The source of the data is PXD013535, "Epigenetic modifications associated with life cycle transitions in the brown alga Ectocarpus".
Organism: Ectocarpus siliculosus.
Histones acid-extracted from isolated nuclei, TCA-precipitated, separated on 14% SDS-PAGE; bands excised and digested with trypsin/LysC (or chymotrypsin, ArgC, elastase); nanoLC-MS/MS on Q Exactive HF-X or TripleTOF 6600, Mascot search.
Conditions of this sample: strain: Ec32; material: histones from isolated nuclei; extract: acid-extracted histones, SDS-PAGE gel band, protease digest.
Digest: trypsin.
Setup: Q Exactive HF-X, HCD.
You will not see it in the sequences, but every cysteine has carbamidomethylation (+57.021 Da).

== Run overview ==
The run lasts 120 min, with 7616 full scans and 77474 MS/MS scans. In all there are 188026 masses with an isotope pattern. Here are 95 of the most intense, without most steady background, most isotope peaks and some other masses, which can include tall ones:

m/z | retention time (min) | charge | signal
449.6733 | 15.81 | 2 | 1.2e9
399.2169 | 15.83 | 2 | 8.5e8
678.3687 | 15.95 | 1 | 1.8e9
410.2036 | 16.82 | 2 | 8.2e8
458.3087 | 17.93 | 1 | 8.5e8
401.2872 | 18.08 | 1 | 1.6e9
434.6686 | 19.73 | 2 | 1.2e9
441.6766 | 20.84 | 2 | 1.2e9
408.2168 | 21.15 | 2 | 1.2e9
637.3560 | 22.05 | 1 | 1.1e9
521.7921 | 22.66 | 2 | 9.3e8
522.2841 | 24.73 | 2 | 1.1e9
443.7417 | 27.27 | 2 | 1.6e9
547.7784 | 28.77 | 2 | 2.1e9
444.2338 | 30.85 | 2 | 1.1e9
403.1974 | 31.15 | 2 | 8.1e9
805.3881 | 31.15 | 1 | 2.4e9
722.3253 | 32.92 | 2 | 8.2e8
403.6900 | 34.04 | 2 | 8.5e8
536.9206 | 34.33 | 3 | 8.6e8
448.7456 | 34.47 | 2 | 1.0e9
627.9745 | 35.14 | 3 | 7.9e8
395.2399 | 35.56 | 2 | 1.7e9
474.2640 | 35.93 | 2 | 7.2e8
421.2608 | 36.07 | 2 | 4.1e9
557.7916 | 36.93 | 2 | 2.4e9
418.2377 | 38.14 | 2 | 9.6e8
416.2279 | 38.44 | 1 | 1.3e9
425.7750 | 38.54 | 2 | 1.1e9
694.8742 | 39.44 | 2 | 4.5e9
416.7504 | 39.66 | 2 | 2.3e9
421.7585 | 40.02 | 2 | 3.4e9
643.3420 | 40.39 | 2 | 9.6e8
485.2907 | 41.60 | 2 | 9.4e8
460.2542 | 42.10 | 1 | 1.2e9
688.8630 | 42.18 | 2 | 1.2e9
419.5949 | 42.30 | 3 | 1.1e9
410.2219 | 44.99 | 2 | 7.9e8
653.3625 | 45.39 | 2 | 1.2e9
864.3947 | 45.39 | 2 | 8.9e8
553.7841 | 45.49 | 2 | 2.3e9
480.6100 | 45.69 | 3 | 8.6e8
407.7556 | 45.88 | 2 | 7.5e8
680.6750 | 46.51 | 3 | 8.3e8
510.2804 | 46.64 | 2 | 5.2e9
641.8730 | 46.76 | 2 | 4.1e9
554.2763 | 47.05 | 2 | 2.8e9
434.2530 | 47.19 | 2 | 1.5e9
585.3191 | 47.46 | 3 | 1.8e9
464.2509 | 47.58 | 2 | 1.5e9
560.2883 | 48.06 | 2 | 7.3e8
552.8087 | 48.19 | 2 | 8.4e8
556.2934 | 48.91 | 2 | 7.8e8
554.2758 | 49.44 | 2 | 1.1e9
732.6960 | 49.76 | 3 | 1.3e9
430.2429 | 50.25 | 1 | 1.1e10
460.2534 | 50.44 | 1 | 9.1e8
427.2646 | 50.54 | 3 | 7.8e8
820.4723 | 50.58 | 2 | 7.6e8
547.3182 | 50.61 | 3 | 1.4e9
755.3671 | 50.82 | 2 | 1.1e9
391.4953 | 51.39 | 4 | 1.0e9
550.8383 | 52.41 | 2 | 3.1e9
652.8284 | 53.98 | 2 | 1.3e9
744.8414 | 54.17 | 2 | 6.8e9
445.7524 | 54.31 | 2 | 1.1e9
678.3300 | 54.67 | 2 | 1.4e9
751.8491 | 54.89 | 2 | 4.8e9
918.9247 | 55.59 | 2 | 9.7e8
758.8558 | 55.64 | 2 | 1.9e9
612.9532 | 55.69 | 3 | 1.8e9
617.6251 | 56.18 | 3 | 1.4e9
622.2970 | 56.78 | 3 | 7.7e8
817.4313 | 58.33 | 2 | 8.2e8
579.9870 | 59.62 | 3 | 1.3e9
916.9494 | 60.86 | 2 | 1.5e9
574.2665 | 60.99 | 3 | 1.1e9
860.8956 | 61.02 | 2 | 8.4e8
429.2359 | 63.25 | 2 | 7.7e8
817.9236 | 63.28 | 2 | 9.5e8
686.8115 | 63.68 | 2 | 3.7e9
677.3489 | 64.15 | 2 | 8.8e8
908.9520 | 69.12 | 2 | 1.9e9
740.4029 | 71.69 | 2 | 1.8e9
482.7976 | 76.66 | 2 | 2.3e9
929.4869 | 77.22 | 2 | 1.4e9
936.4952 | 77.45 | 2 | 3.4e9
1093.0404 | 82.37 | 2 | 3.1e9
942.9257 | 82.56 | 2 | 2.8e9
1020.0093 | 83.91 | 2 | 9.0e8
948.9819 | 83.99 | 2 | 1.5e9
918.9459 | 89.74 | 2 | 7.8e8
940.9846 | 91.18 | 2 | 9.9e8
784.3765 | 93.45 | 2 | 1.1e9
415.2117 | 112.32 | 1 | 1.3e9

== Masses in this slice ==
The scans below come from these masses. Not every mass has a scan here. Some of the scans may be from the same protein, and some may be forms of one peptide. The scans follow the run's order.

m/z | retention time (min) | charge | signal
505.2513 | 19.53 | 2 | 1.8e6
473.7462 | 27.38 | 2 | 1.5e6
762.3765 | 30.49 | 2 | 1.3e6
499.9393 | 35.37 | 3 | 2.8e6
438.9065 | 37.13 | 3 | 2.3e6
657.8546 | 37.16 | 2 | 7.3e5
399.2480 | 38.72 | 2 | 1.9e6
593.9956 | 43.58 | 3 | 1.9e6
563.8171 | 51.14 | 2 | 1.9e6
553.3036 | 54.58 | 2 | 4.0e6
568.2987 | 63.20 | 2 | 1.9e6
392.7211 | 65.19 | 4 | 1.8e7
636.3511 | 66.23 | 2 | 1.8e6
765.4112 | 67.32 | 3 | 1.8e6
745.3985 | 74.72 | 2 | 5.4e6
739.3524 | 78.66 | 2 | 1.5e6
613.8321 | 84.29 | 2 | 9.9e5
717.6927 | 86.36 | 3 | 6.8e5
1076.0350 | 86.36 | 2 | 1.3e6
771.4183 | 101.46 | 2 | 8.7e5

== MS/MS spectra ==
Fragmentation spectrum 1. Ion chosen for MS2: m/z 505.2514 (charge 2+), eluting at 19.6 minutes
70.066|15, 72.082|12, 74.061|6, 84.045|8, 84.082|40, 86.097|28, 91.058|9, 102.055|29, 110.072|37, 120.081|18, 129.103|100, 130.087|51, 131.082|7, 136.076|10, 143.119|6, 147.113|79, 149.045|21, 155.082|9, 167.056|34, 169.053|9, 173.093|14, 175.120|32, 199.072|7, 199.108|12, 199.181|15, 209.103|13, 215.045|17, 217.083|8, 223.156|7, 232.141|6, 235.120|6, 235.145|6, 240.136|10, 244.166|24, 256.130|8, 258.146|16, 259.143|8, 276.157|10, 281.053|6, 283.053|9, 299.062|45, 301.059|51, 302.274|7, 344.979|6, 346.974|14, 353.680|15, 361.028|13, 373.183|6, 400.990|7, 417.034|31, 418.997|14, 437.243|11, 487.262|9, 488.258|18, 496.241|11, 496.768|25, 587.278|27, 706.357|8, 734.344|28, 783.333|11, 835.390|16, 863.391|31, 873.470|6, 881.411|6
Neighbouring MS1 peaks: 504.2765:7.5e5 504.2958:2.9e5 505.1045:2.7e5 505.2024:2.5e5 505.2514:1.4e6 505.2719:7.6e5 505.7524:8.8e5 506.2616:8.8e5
Sequence: ATREEFEK
Assignment confidence: 0.95
Matched peaks: immonium T 74.061; immonium E-H2O 84.045; immonium K-NH3 84.082; immonium E 102.055; immonium F 120.081; y1-H2O 129.103; y1-NH3 130.087; y1 147.113; b2-H2O 155.082; b2 173.093; y2-H2O 258.146; y2 276.157; p-H2O^2+ 496.241; b5 587.278; a6 706.357; b6 734.344; b7 863.391

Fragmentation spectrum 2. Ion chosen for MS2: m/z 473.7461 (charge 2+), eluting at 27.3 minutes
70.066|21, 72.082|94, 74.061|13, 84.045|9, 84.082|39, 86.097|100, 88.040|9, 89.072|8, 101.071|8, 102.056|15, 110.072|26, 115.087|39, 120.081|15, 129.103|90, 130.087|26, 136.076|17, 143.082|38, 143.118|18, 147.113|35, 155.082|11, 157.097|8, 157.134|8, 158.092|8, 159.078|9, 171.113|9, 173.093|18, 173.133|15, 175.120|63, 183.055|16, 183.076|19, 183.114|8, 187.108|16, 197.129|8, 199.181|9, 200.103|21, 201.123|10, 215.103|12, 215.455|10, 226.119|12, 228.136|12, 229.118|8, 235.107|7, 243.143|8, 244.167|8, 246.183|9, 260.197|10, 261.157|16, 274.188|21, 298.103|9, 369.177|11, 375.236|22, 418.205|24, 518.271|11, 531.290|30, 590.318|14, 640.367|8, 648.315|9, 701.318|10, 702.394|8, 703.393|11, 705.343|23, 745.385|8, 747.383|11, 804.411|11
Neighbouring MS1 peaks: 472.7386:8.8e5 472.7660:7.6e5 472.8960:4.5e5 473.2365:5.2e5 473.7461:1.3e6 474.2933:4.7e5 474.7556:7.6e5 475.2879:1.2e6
Sequence: AAVDSLENK
Assignment confidence: 0.99
Matched peaks: immonium V 72.082; immonium E-H2O 84.045; immonium K-NH3 84.082; immonium L/I 86.097; immonium D 88.040; immonium E 102.056; a2 115.087; y1-H2O 129.103; y1-NH3 130.087; b2 143.082; y1 147.113; y4-H2O^2+ 243.143; y2 261.157; y5 590.318; y6 705.343; y7 804.411

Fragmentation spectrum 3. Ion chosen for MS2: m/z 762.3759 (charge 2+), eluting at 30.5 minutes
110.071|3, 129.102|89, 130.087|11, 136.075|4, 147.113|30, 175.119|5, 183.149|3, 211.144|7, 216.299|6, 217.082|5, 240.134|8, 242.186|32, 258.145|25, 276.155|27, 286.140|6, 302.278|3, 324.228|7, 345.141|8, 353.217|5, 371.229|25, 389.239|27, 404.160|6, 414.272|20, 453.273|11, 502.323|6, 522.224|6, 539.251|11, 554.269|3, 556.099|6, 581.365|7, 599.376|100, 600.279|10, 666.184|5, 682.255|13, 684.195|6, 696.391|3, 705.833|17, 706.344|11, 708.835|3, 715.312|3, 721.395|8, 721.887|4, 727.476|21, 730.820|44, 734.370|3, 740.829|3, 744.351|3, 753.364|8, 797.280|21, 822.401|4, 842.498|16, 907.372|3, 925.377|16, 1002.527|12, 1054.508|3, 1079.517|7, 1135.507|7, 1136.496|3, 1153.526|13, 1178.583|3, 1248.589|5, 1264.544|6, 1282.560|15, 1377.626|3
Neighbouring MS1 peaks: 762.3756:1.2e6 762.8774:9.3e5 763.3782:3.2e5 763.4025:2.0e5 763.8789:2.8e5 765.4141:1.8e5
Sequence: unidentified

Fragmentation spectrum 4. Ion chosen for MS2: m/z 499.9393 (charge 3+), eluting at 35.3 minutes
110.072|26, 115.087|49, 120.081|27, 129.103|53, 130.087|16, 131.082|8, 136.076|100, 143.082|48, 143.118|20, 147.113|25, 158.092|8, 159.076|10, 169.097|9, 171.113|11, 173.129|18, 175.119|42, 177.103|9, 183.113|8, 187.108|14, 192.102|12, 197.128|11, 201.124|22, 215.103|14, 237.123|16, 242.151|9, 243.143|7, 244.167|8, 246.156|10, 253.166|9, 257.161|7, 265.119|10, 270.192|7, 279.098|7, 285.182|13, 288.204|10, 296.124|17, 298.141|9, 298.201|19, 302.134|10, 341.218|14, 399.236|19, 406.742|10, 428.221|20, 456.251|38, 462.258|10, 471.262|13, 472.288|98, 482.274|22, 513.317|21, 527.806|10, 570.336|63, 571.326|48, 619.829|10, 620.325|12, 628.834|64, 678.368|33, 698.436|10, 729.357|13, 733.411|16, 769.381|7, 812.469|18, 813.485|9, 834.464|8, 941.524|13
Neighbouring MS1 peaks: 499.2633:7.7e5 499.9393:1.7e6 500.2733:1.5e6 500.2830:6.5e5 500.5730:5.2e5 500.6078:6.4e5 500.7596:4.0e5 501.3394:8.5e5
Against scan 2, the neutral mass is about 551.32 Da heavier. Recurring here: that scan's b2. Moved by the same mass: that scan's y1 to 698.436 (y7 here), y2 to 812.469 (y8 here).
Sequence: AAVDSLENKGPAVAR
Assignment confidence: 0.99
Matched peaks: a2 115.087; b2 143.082; y1-NH3 158.092; y1 175.119; b3 242.151; y2 246.156; y5^2+ 257.161; int(VDS) 302.134; y4-NH3 399.236; y8^2+ 406.742; y9-H2O^2+ 462.258; y9^2+ 471.262; y5 513.317; y10^2+ 527.806; y6 570.336; y11^2+ 571.326; y12-H2O^2+ 619.829; y12-NH3^2+ 620.325; y12^2+ 628.834; y13^2+ 678.368; y7 698.436; y8 812.469; y9 941.524

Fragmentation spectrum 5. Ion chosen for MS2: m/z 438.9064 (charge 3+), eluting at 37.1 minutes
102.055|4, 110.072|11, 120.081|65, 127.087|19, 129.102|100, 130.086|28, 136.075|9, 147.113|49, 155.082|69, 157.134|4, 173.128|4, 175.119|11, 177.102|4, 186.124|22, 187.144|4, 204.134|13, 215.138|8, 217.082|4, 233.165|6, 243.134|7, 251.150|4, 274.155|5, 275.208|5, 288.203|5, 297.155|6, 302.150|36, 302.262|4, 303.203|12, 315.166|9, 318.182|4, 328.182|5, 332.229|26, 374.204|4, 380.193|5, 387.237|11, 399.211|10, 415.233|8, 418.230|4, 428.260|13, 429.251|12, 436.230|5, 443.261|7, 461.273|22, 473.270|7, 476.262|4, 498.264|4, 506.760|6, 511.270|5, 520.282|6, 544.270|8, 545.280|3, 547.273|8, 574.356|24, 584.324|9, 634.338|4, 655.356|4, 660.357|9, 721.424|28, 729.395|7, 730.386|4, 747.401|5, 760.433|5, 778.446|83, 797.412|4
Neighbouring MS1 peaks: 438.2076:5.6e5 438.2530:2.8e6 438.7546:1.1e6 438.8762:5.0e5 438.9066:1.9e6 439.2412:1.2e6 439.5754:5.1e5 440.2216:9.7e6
Sequence: FKEIHIEDVGK
Assignment confidence: 0.99
Matched peaks: immonium E 102.055; immonium H 110.072; immonium F 120.081; y1-H2O 129.102; y1-NH3 130.086; y1 147.113; y2-H2O 186.124; y2 204.134; y3 303.203; b5^2+ 328.182; int(EIH) 380.193; y7^2+ 399.211; y4 418.230; b8^2+ 506.760; y9-H2O^2+ 511.270; y5 547.273; y10^2+ 584.324; b5 655.356; y6 660.357; y7 797.412

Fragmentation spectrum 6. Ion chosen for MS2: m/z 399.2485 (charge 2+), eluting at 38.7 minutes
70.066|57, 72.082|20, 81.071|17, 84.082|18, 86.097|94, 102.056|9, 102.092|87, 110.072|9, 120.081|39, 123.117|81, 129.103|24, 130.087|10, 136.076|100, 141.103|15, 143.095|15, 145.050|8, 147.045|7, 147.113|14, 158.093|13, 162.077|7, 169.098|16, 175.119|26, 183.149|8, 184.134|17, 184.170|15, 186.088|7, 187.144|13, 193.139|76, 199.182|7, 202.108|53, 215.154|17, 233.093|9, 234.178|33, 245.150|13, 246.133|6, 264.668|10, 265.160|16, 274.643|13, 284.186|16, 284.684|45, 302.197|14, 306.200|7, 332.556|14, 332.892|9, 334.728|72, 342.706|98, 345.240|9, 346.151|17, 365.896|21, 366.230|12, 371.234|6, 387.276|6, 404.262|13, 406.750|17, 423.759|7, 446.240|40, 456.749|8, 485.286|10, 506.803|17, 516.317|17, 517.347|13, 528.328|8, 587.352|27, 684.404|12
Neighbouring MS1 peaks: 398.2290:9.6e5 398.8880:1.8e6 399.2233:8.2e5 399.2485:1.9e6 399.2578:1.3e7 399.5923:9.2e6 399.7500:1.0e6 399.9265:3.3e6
Sequence: LPAILDR
Assignment confidence: 0.50
Close rivals: IPAEVLR (0.05); IPAEVIR (0.05); LPAEVLR (0.05)
Matched peaks, assuming the first: immonium P 70.066; immonium L/I 86.097; y1-NH3 158.093; y1 175.119; a2 183.149; y6^2+ 342.706; y4 516.317; y5 587.352; y6 684.404

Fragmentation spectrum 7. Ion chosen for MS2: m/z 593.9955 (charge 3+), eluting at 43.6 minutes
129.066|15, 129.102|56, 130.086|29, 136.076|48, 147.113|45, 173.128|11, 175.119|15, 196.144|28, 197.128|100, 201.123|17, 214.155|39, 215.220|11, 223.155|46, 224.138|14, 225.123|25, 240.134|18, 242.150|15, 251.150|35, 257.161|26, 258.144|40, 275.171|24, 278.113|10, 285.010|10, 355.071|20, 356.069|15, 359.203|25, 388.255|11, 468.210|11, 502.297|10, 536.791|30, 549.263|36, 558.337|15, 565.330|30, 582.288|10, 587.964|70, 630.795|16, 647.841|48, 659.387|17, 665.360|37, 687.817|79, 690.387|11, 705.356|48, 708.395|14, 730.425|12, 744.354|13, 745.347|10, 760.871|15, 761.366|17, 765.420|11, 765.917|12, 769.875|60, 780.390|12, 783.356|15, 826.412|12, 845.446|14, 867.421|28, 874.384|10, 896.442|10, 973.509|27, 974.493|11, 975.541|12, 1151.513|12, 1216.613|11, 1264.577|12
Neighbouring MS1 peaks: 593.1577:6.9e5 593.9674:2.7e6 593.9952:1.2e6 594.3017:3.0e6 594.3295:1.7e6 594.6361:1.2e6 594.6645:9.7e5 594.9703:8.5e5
Sequence: HISLLGSVGADATAKPSR
Assignment confidence: 0.99
Matched peaks: y1 175.119; a2 223.155; int(LGS-H2O) 240.134; b2 251.150; int(LGS) 258.144; y3 359.203; y11^2+ 536.791; y5 558.337; y6 659.387; y14^2+ 665.360; b7-H2O 690.387; b7 708.395; y7 730.425; y16^2+ 765.420; y16^2+ isotope 765.917; y8 845.446; y10 973.509; y13 1216.613
Apparently also in the isolation window: QLEDGRTLSDYNIQK, charge 3, m/z 593.97; its peaks: y1 147.113; b2 242.150; y2 275.171; y3 388.255; y4 502.297; y6 780.390; y7 867.421

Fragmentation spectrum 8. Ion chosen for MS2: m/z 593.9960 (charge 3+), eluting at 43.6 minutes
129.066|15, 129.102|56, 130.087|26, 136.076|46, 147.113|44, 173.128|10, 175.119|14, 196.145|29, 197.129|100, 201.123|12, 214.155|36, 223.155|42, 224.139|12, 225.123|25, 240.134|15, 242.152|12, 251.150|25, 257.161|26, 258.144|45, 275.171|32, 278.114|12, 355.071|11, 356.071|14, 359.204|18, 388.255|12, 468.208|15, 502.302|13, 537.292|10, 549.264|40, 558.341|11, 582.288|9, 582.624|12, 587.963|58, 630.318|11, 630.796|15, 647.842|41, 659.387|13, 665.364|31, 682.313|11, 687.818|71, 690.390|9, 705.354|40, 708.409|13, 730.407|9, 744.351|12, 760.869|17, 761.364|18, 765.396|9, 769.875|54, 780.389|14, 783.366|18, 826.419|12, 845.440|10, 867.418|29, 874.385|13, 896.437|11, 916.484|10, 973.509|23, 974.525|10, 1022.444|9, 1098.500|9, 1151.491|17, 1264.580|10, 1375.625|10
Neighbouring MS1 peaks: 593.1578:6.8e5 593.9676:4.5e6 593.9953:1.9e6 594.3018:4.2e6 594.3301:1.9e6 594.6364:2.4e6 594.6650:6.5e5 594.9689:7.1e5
Same precursor as scan 7 and at about the same time. The peaks in common include that scan's b7, y1, y3, y5, y6, y8, y10 and y14^2+.
Sequence: HISLLGSVGADATAKPSR
Assignment confidence: 0.99
Matched peaks: y1 175.119; a2 223.155; b2 251.150; y3 359.204; y5 558.341; y6 659.387; y14^2+ 665.364; b7-H2O 690.390; b7 708.409; y7 730.407; y8 845.440; y9 916.484; y10 973.509
Apparently also in the isolation window: QLEDGRTLSDYNIQK, charge 3, m/z 593.97; its peaks: y1 147.113; b2 242.152; y2 275.171; y3 388.255; y4 502.302; y6 780.389; y7 867.418

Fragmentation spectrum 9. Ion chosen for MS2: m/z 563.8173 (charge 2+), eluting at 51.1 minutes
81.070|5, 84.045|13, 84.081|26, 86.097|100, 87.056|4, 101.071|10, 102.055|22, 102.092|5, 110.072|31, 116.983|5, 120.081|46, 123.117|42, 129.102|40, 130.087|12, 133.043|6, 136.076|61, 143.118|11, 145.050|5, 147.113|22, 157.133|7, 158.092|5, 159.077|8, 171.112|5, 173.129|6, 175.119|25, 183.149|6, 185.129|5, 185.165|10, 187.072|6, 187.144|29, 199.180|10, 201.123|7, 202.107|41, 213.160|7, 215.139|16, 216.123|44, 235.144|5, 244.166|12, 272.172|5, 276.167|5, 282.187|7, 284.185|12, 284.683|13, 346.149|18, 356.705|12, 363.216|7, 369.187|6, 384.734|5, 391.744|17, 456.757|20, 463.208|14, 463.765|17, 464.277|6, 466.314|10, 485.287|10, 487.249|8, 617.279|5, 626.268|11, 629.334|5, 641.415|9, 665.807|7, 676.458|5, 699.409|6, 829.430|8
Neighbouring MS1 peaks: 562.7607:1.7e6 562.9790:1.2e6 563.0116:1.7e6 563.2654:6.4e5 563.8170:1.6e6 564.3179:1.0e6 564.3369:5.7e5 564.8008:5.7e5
Sequence: unassigned

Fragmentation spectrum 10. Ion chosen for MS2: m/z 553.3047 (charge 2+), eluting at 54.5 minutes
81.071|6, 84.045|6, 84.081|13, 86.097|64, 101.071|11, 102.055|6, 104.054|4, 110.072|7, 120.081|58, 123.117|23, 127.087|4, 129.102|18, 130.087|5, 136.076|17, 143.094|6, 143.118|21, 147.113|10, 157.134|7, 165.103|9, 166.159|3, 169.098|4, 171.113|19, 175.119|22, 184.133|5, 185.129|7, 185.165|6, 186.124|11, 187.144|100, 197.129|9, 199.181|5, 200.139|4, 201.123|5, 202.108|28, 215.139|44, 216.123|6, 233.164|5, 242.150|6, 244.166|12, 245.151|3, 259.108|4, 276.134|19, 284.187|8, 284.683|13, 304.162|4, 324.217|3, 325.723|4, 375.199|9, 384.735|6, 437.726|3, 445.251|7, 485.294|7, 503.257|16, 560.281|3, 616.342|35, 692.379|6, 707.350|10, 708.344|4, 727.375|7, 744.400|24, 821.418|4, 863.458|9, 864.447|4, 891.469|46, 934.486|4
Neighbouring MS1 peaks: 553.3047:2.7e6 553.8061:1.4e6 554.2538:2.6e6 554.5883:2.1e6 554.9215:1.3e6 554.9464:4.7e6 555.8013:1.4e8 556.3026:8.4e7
Sequence: TLFQLQAER
Assignment confidence: 0.99
Matched peaks: immonium E-H2O 84.045; immonium L/I 86.097; immonium Q 101.071; immonium E 102.055; immonium F 120.081; y1 175.119; a2 187.144; b2-H2O 197.129; b2 215.139; int(QL) 242.150; int(FQ) 276.134; y2 304.162; y3 375.199; y7-NH3^2+ 437.726; y4 503.257; y5 616.342; y6-NH3 727.375; y6 744.400; y7 891.469

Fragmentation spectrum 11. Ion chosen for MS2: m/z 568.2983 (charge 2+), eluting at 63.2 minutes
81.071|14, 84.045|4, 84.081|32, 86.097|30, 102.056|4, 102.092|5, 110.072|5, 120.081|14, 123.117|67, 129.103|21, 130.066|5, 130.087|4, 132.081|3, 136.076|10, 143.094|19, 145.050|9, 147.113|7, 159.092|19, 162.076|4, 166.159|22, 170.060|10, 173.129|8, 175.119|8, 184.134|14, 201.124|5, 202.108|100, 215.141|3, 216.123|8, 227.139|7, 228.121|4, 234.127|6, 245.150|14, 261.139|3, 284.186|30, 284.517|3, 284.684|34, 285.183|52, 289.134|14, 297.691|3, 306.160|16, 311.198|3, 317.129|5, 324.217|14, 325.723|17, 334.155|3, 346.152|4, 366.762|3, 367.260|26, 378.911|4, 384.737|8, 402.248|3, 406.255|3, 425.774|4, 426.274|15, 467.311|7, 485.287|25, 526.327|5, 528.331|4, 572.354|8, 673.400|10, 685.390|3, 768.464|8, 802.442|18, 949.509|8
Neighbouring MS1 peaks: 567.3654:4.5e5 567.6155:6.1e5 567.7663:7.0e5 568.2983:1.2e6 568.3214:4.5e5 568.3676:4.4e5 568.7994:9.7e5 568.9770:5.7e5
Sequence: WFETGLGAVR
Assignment confidence: 0.99
Matched peaks: immonium E-H2O 84.045; immonium L/I 86.097; immonium E 102.056; immonium F 120.081; immonium W 159.092; y1 175.119; a2 306.160; b2 334.155; y4 402.248; y6 572.354; y7 673.400; y8 802.442; y9 949.509

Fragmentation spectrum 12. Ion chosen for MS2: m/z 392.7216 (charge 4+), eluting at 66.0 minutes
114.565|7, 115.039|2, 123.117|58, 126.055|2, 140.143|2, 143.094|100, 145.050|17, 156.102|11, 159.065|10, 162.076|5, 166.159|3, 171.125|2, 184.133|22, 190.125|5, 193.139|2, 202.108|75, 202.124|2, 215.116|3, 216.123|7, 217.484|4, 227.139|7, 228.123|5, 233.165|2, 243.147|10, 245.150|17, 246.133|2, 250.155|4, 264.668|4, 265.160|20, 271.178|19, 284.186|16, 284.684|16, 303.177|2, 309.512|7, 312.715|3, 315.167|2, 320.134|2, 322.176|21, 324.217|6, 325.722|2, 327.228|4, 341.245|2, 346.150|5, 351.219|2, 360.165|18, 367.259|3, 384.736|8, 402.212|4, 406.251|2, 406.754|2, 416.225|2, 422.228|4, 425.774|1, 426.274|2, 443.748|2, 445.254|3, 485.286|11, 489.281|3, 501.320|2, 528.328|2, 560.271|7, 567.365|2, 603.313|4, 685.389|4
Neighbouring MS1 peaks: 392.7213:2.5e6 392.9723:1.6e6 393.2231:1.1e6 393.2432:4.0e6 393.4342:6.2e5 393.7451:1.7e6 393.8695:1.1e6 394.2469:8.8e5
Sequence: no reliable match

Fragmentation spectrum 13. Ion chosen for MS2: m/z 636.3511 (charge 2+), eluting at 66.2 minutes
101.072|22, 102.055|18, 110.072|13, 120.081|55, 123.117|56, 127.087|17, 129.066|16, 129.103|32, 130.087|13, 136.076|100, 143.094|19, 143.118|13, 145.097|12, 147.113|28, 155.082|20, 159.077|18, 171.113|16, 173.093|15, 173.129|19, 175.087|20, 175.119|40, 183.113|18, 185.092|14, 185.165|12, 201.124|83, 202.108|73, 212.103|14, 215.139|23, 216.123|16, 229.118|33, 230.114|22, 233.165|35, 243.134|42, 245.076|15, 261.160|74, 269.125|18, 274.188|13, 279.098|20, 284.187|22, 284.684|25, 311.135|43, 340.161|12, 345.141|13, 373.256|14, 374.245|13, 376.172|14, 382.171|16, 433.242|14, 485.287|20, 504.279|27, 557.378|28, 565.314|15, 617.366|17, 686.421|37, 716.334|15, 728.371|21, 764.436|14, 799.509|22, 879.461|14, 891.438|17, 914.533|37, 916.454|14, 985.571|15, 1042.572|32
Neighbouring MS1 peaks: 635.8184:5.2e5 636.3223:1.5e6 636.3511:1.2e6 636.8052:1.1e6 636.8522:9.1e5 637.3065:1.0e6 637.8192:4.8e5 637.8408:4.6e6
Sequence: GATGADLEALVVR
Assignment confidence: 0.99
Matched peaks: a2 101.072; immonium E 102.055; b2 129.066; y1 175.119; b3-H2O 212.103; b3 230.114; b4-H2O 269.125; y2 274.188; b5-H2O 340.161; int(TGAD) 345.141; y3 373.256; y5 557.378; y6 686.421; y7 799.509; y8 914.533; y9 985.571
Apparently also in the isolation window: EVYDFLASAGAK, charge 2, m/z 635.82; its peaks: y1 147.113; b2 229.118; y5 433.242; y6 504.279; y7 617.366; y8 764.436; y9 879.461

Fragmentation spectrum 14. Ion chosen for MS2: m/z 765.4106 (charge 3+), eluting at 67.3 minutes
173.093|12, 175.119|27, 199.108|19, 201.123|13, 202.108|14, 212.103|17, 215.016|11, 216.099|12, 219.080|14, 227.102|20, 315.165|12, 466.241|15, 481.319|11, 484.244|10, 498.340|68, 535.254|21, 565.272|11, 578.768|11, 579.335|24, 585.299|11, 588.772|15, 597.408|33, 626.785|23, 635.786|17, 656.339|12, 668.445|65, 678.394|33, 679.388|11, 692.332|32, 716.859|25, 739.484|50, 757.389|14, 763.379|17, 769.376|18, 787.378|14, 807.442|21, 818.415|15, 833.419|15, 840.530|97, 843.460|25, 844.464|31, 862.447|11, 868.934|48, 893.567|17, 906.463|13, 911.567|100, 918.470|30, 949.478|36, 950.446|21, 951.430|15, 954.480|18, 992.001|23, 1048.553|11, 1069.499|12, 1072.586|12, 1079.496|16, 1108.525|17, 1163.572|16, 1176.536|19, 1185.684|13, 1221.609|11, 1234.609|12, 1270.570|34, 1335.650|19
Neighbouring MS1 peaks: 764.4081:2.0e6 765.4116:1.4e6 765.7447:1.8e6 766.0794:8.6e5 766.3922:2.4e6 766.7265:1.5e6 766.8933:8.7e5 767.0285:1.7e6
Sequence: VTQHIVEM(+15.99)DSNIATAAVPLLR
Assignment confidence: 0.99
Matched peaks: int(AT) 173.093; y1 175.119; b2 201.123; int(SNI) 315.165; b4 466.241; y4 498.340; b9^2+ 535.254; b10^2+ 578.768; y5 597.408; b11-H2O^2+ 626.785; b11^2+ 635.786; y6 668.445; b6 678.394; b12^2+ 692.332; y7 739.484; b14-H2O^2+ 769.376; b7 807.442; y8 840.530; y9 911.567; b8 954.480; b9 1069.499; b11 1270.570

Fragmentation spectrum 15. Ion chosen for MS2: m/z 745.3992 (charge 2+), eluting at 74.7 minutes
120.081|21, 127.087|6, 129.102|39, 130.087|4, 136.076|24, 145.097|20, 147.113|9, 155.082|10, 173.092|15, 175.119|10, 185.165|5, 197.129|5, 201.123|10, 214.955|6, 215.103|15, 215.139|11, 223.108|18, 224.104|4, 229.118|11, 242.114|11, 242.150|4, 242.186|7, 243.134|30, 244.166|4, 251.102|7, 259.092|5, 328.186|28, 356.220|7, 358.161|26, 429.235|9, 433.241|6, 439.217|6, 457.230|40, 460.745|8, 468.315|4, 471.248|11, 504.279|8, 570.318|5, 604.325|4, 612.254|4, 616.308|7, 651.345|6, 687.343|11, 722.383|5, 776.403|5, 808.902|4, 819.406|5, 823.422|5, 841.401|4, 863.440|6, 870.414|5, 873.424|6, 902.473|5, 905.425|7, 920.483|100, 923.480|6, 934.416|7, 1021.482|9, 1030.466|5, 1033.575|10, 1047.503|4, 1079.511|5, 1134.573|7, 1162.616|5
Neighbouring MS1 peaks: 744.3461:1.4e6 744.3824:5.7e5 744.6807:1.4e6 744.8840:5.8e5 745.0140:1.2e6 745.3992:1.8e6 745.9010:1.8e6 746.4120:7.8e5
Sequence: VDLEIPTAFAQASK
Assignment confidence: 0.99
Matched peaks: immonium F 120.081; y1-H2O 129.102; y1-NH3 130.087; int(TA-CO) 145.097; y1 147.113; int(TA-H2O) 155.082; int(TA) 173.092; int(DL-CO) 201.123; b2 215.103; int(LE-CO) 215.139; int(DL) 229.118; int(LE) 243.134; b3 328.186; int(LEI) 356.220; int(DLE) 358.161; a4 429.235; y4 433.241; b4-H2O 439.217; b4 457.230; y9^2+ 460.745; int(DLEI) 471.248; y5 504.279; b5 570.318; int(PTAFAQ) 616.308; y6 651.345; y7 722.383; y9-H2O 902.473; y9 920.483; y10 1033.575; y11 1162.616

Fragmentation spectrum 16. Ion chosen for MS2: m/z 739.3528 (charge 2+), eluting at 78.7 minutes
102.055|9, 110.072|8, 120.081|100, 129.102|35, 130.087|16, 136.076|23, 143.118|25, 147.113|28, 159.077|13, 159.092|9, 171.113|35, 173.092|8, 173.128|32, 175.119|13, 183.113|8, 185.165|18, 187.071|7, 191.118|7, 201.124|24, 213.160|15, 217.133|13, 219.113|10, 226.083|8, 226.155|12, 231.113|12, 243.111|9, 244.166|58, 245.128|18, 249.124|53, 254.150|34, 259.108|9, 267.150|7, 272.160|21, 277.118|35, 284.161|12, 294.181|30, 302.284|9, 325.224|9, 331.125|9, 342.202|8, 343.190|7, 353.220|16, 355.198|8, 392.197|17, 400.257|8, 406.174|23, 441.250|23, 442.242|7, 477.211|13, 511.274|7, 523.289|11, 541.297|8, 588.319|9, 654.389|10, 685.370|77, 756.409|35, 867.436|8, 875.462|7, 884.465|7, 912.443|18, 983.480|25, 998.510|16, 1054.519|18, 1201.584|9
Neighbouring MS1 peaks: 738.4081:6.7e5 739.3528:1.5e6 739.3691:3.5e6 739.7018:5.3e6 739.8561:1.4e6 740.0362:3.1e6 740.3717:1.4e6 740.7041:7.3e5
Sequence: EFFAASDYFGVPK
Assignment confidence: 0.99
Matched peaks: a1 102.055; immonium F 120.081; y1-H2O 129.102; y1-NH3 130.087; immonium Y 136.076; y1 147.113; y2-H2O 226.155; y2 244.166; a2 249.124; int(GVP) 254.150; b2-H2O 259.108; b2 277.118; y3-H2O 325.224; y4 400.257; b3-H2O 406.174; b4-H2O 477.211; y8 912.443; y9 983.480; y10 1054.519; y11 1201.584
Apparently also in the isolation window: VATVTSIGTGDSENQAPFFFK, charge 3, m/z 739.37; its peaks: b2 171.113; b3 272.160; y2 294.181; y3 441.250; y4 588.319; y5 685.370; y6 756.409; y7 884.465; y8 998.510

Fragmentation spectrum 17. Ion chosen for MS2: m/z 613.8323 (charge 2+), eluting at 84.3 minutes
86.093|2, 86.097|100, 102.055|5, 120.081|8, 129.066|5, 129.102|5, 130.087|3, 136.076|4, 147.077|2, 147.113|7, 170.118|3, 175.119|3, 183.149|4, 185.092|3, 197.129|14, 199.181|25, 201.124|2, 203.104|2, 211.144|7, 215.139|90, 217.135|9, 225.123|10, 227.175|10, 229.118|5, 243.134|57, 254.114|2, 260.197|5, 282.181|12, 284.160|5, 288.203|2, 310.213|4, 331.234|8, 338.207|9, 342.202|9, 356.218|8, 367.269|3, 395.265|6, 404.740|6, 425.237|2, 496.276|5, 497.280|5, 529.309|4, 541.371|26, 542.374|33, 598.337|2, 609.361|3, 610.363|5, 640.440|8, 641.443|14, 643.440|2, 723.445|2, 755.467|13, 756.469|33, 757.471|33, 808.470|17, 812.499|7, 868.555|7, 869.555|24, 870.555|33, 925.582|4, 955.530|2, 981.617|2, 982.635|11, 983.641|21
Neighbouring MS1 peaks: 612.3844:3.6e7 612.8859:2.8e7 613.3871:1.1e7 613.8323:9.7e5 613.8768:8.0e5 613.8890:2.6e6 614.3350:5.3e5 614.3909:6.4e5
Sequence: SSPFPLFYLR
Assignment confidence: 0.99
Matched peaks: immonium L/I 86.097; immonium F 120.081; immonium Y 136.076; a2 147.077; y1 175.119; b3-H2O 254.114; y2 288.203; y5^2+ 356.218; y6^2+ 404.740; y4 598.337; y6 808.470; y7 955.530
Apparently also in the isolation window: EIIIDVPLALK, charge 2, m/z 612.38; its peaks: y1 147.113; b2 243.134; y2 260.197; y3 331.234; y5 541.371; y6 640.440; y7 755.467; y8 868.555

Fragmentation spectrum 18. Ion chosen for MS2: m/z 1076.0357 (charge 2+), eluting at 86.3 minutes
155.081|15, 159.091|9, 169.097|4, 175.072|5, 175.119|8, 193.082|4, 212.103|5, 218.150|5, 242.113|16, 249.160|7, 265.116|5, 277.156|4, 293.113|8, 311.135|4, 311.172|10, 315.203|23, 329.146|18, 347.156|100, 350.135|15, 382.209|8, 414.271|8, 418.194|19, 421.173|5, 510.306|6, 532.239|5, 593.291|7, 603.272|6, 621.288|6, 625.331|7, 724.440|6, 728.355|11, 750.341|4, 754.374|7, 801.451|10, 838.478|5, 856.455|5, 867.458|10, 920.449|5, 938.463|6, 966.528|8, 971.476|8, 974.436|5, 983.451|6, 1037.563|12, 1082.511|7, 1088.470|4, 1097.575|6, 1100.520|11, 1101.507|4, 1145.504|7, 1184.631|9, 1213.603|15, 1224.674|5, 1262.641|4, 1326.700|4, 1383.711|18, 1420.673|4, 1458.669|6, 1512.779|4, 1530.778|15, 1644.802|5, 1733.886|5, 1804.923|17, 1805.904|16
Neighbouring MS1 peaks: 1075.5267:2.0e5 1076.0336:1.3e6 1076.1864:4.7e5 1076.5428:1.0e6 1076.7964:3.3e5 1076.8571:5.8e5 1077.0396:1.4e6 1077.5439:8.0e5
Sequence: YEGASLFGLLEDKPAAAAPGSS
Assignment confidence: 0.99
Matched peaks: int(PG) 155.081; int(PA) 169.097; y2-H2O 175.072; y2 193.082; int(PGS) 242.113; a2 265.116; b2 293.113; int(PAAA) 311.172; y4-H2O 329.146; y4 347.156; b3 350.135; int(PAAAA) 382.209; y5 418.194; b4 421.173; a6 593.291; b6-H2O 603.272; b6 621.288; y9 728.355; b7-H2O 750.341; y10 856.455; b9-H2O 920.449; b9 938.463; y11 971.476; y12-H2O 1082.511; y12 1100.520; y13 1213.603; y14 1326.700; y15 1383.711; y16-H2O 1512.779; y16 1530.778; b17 1733.886; b18 1804.923

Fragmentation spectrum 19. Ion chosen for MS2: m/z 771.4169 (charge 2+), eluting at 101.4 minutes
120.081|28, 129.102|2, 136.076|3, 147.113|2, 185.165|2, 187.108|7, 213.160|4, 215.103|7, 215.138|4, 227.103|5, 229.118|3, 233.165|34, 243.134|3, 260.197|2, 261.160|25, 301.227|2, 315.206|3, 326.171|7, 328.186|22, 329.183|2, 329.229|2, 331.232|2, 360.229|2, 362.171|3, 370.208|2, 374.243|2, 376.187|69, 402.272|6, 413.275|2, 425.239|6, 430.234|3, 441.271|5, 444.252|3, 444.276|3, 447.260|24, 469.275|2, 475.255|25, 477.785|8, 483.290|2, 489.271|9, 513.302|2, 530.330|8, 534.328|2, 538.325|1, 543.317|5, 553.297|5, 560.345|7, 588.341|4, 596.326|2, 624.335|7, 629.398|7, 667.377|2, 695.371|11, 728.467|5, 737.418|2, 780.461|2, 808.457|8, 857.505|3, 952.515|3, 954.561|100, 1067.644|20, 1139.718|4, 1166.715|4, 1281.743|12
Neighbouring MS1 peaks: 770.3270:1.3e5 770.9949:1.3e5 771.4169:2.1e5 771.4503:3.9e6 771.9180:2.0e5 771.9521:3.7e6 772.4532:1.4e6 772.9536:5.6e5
Sequence: LESFIFDVFPLSK
Assignment confidence: 0.90
Matched peaks: immonium F 120.081; y1-H2O 129.102; y1 147.113; a2 215.138; b2 243.134; y4 444.276; y8 952.515
Apparently also in the isolation window: FLDVLPEVVQAALK, charge 2, m/z 771.45; its peaks: y2 260.197; b2 261.160; y3 331.232; b3 376.187; y4 402.272; b4 475.255; y5 530.330; b5 588.341; y6 629.398; y7 728.467; y8 857.505; y9 954.561; y10 1067.644; y11 1166.715; y12 1281.743

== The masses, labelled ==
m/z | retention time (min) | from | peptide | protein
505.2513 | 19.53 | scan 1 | ATREEFEK | NAD(P)-binding domain-containing protein (D7G2A4)
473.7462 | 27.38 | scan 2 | AAVDSLENK | NAD(P)-binding domain-containing protein (D7G2A4)
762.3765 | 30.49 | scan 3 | no label | -
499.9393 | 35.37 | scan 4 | AAVDSLENKGPAVAR | NAD(P)-binding domain-containing protein (D7G2A4)
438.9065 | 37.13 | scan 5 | FKEIHIEDVGK | NAD(P)-binding domain-containing protein (D7G2A4)
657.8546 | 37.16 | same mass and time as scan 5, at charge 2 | FKEIHIEDVGK | NAD(P)-binding domain-containing protein (D7G2A4)
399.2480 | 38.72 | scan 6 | LPAILDR (uncertain) | -
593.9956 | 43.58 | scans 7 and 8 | HISLLGSVGADATAKPSR | NAD(P)-binding domain-containing protein (D7G2A4)
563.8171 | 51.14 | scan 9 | no label | -
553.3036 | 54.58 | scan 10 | TLFQLQAER | UDP-N-acetylglucosamine diphosphorylase (D8LEL4)
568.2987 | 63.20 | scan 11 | WFETGLGAVR | UDP-N-acetylglucosamine diphosphorylase (D8LEL4)
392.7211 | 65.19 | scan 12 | no label | -
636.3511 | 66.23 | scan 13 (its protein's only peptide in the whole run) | GATGADLEALVVR | Ankyrin repeat domain-containing protein (D8LIX3) (rests on one peptide)
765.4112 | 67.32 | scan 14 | VTQHIVEM(+15.99)DSNIATAAVPLLR | NAD(P)-binding domain-containing protein (D7G2A4)
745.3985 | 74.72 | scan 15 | VDLEIPTAFAQASK | NAD(P)-binding domain-containing protein (D7G2A4)
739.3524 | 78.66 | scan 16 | EFFAASDYFGVPK | UDP-N-acetylglucosamine diphosphorylase (D8LEL4)
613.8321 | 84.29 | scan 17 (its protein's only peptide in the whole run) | SSPFPLFYLR | very-long-chain (3R)-3-hydroxyacyl-CoA dehydratase (D7FN17) (rests on one peptide)
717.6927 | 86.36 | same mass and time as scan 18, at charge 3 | YEGASLFGLLEDKPAAAAPGSS | NAD(P)-binding domain-containing protein (D7G2A4)
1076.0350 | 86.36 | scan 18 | YEGASLFGLLEDKPAAAAPGSS | NAD(P)-binding domain-containing protein (D7G2A4)
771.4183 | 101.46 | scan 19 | LESFIFDVFPLSK | UDP-N-acetylglucosamine diphosphorylase (D8LEL4)

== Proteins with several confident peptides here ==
- Scans 1, 2, 4, 5, 7, 8, 14, 15 and 18: 8 peptides of NAD(P)-binding domain-containing protein (Esi_0047_0087, D7G2A4). These scans cover residues 22-42, 66-87, 94-111, 174-184 and 189-225 of its 225 residues.
- Scans 10, 11, 16 and 19: 4 peptides of UDP-N-acetylglucosamine diphosphorylase (Esi_0132_0035, D8LEL4). These scans cover residues 122-131, 166-174, 222-234 and 434-446 of its 536 residues.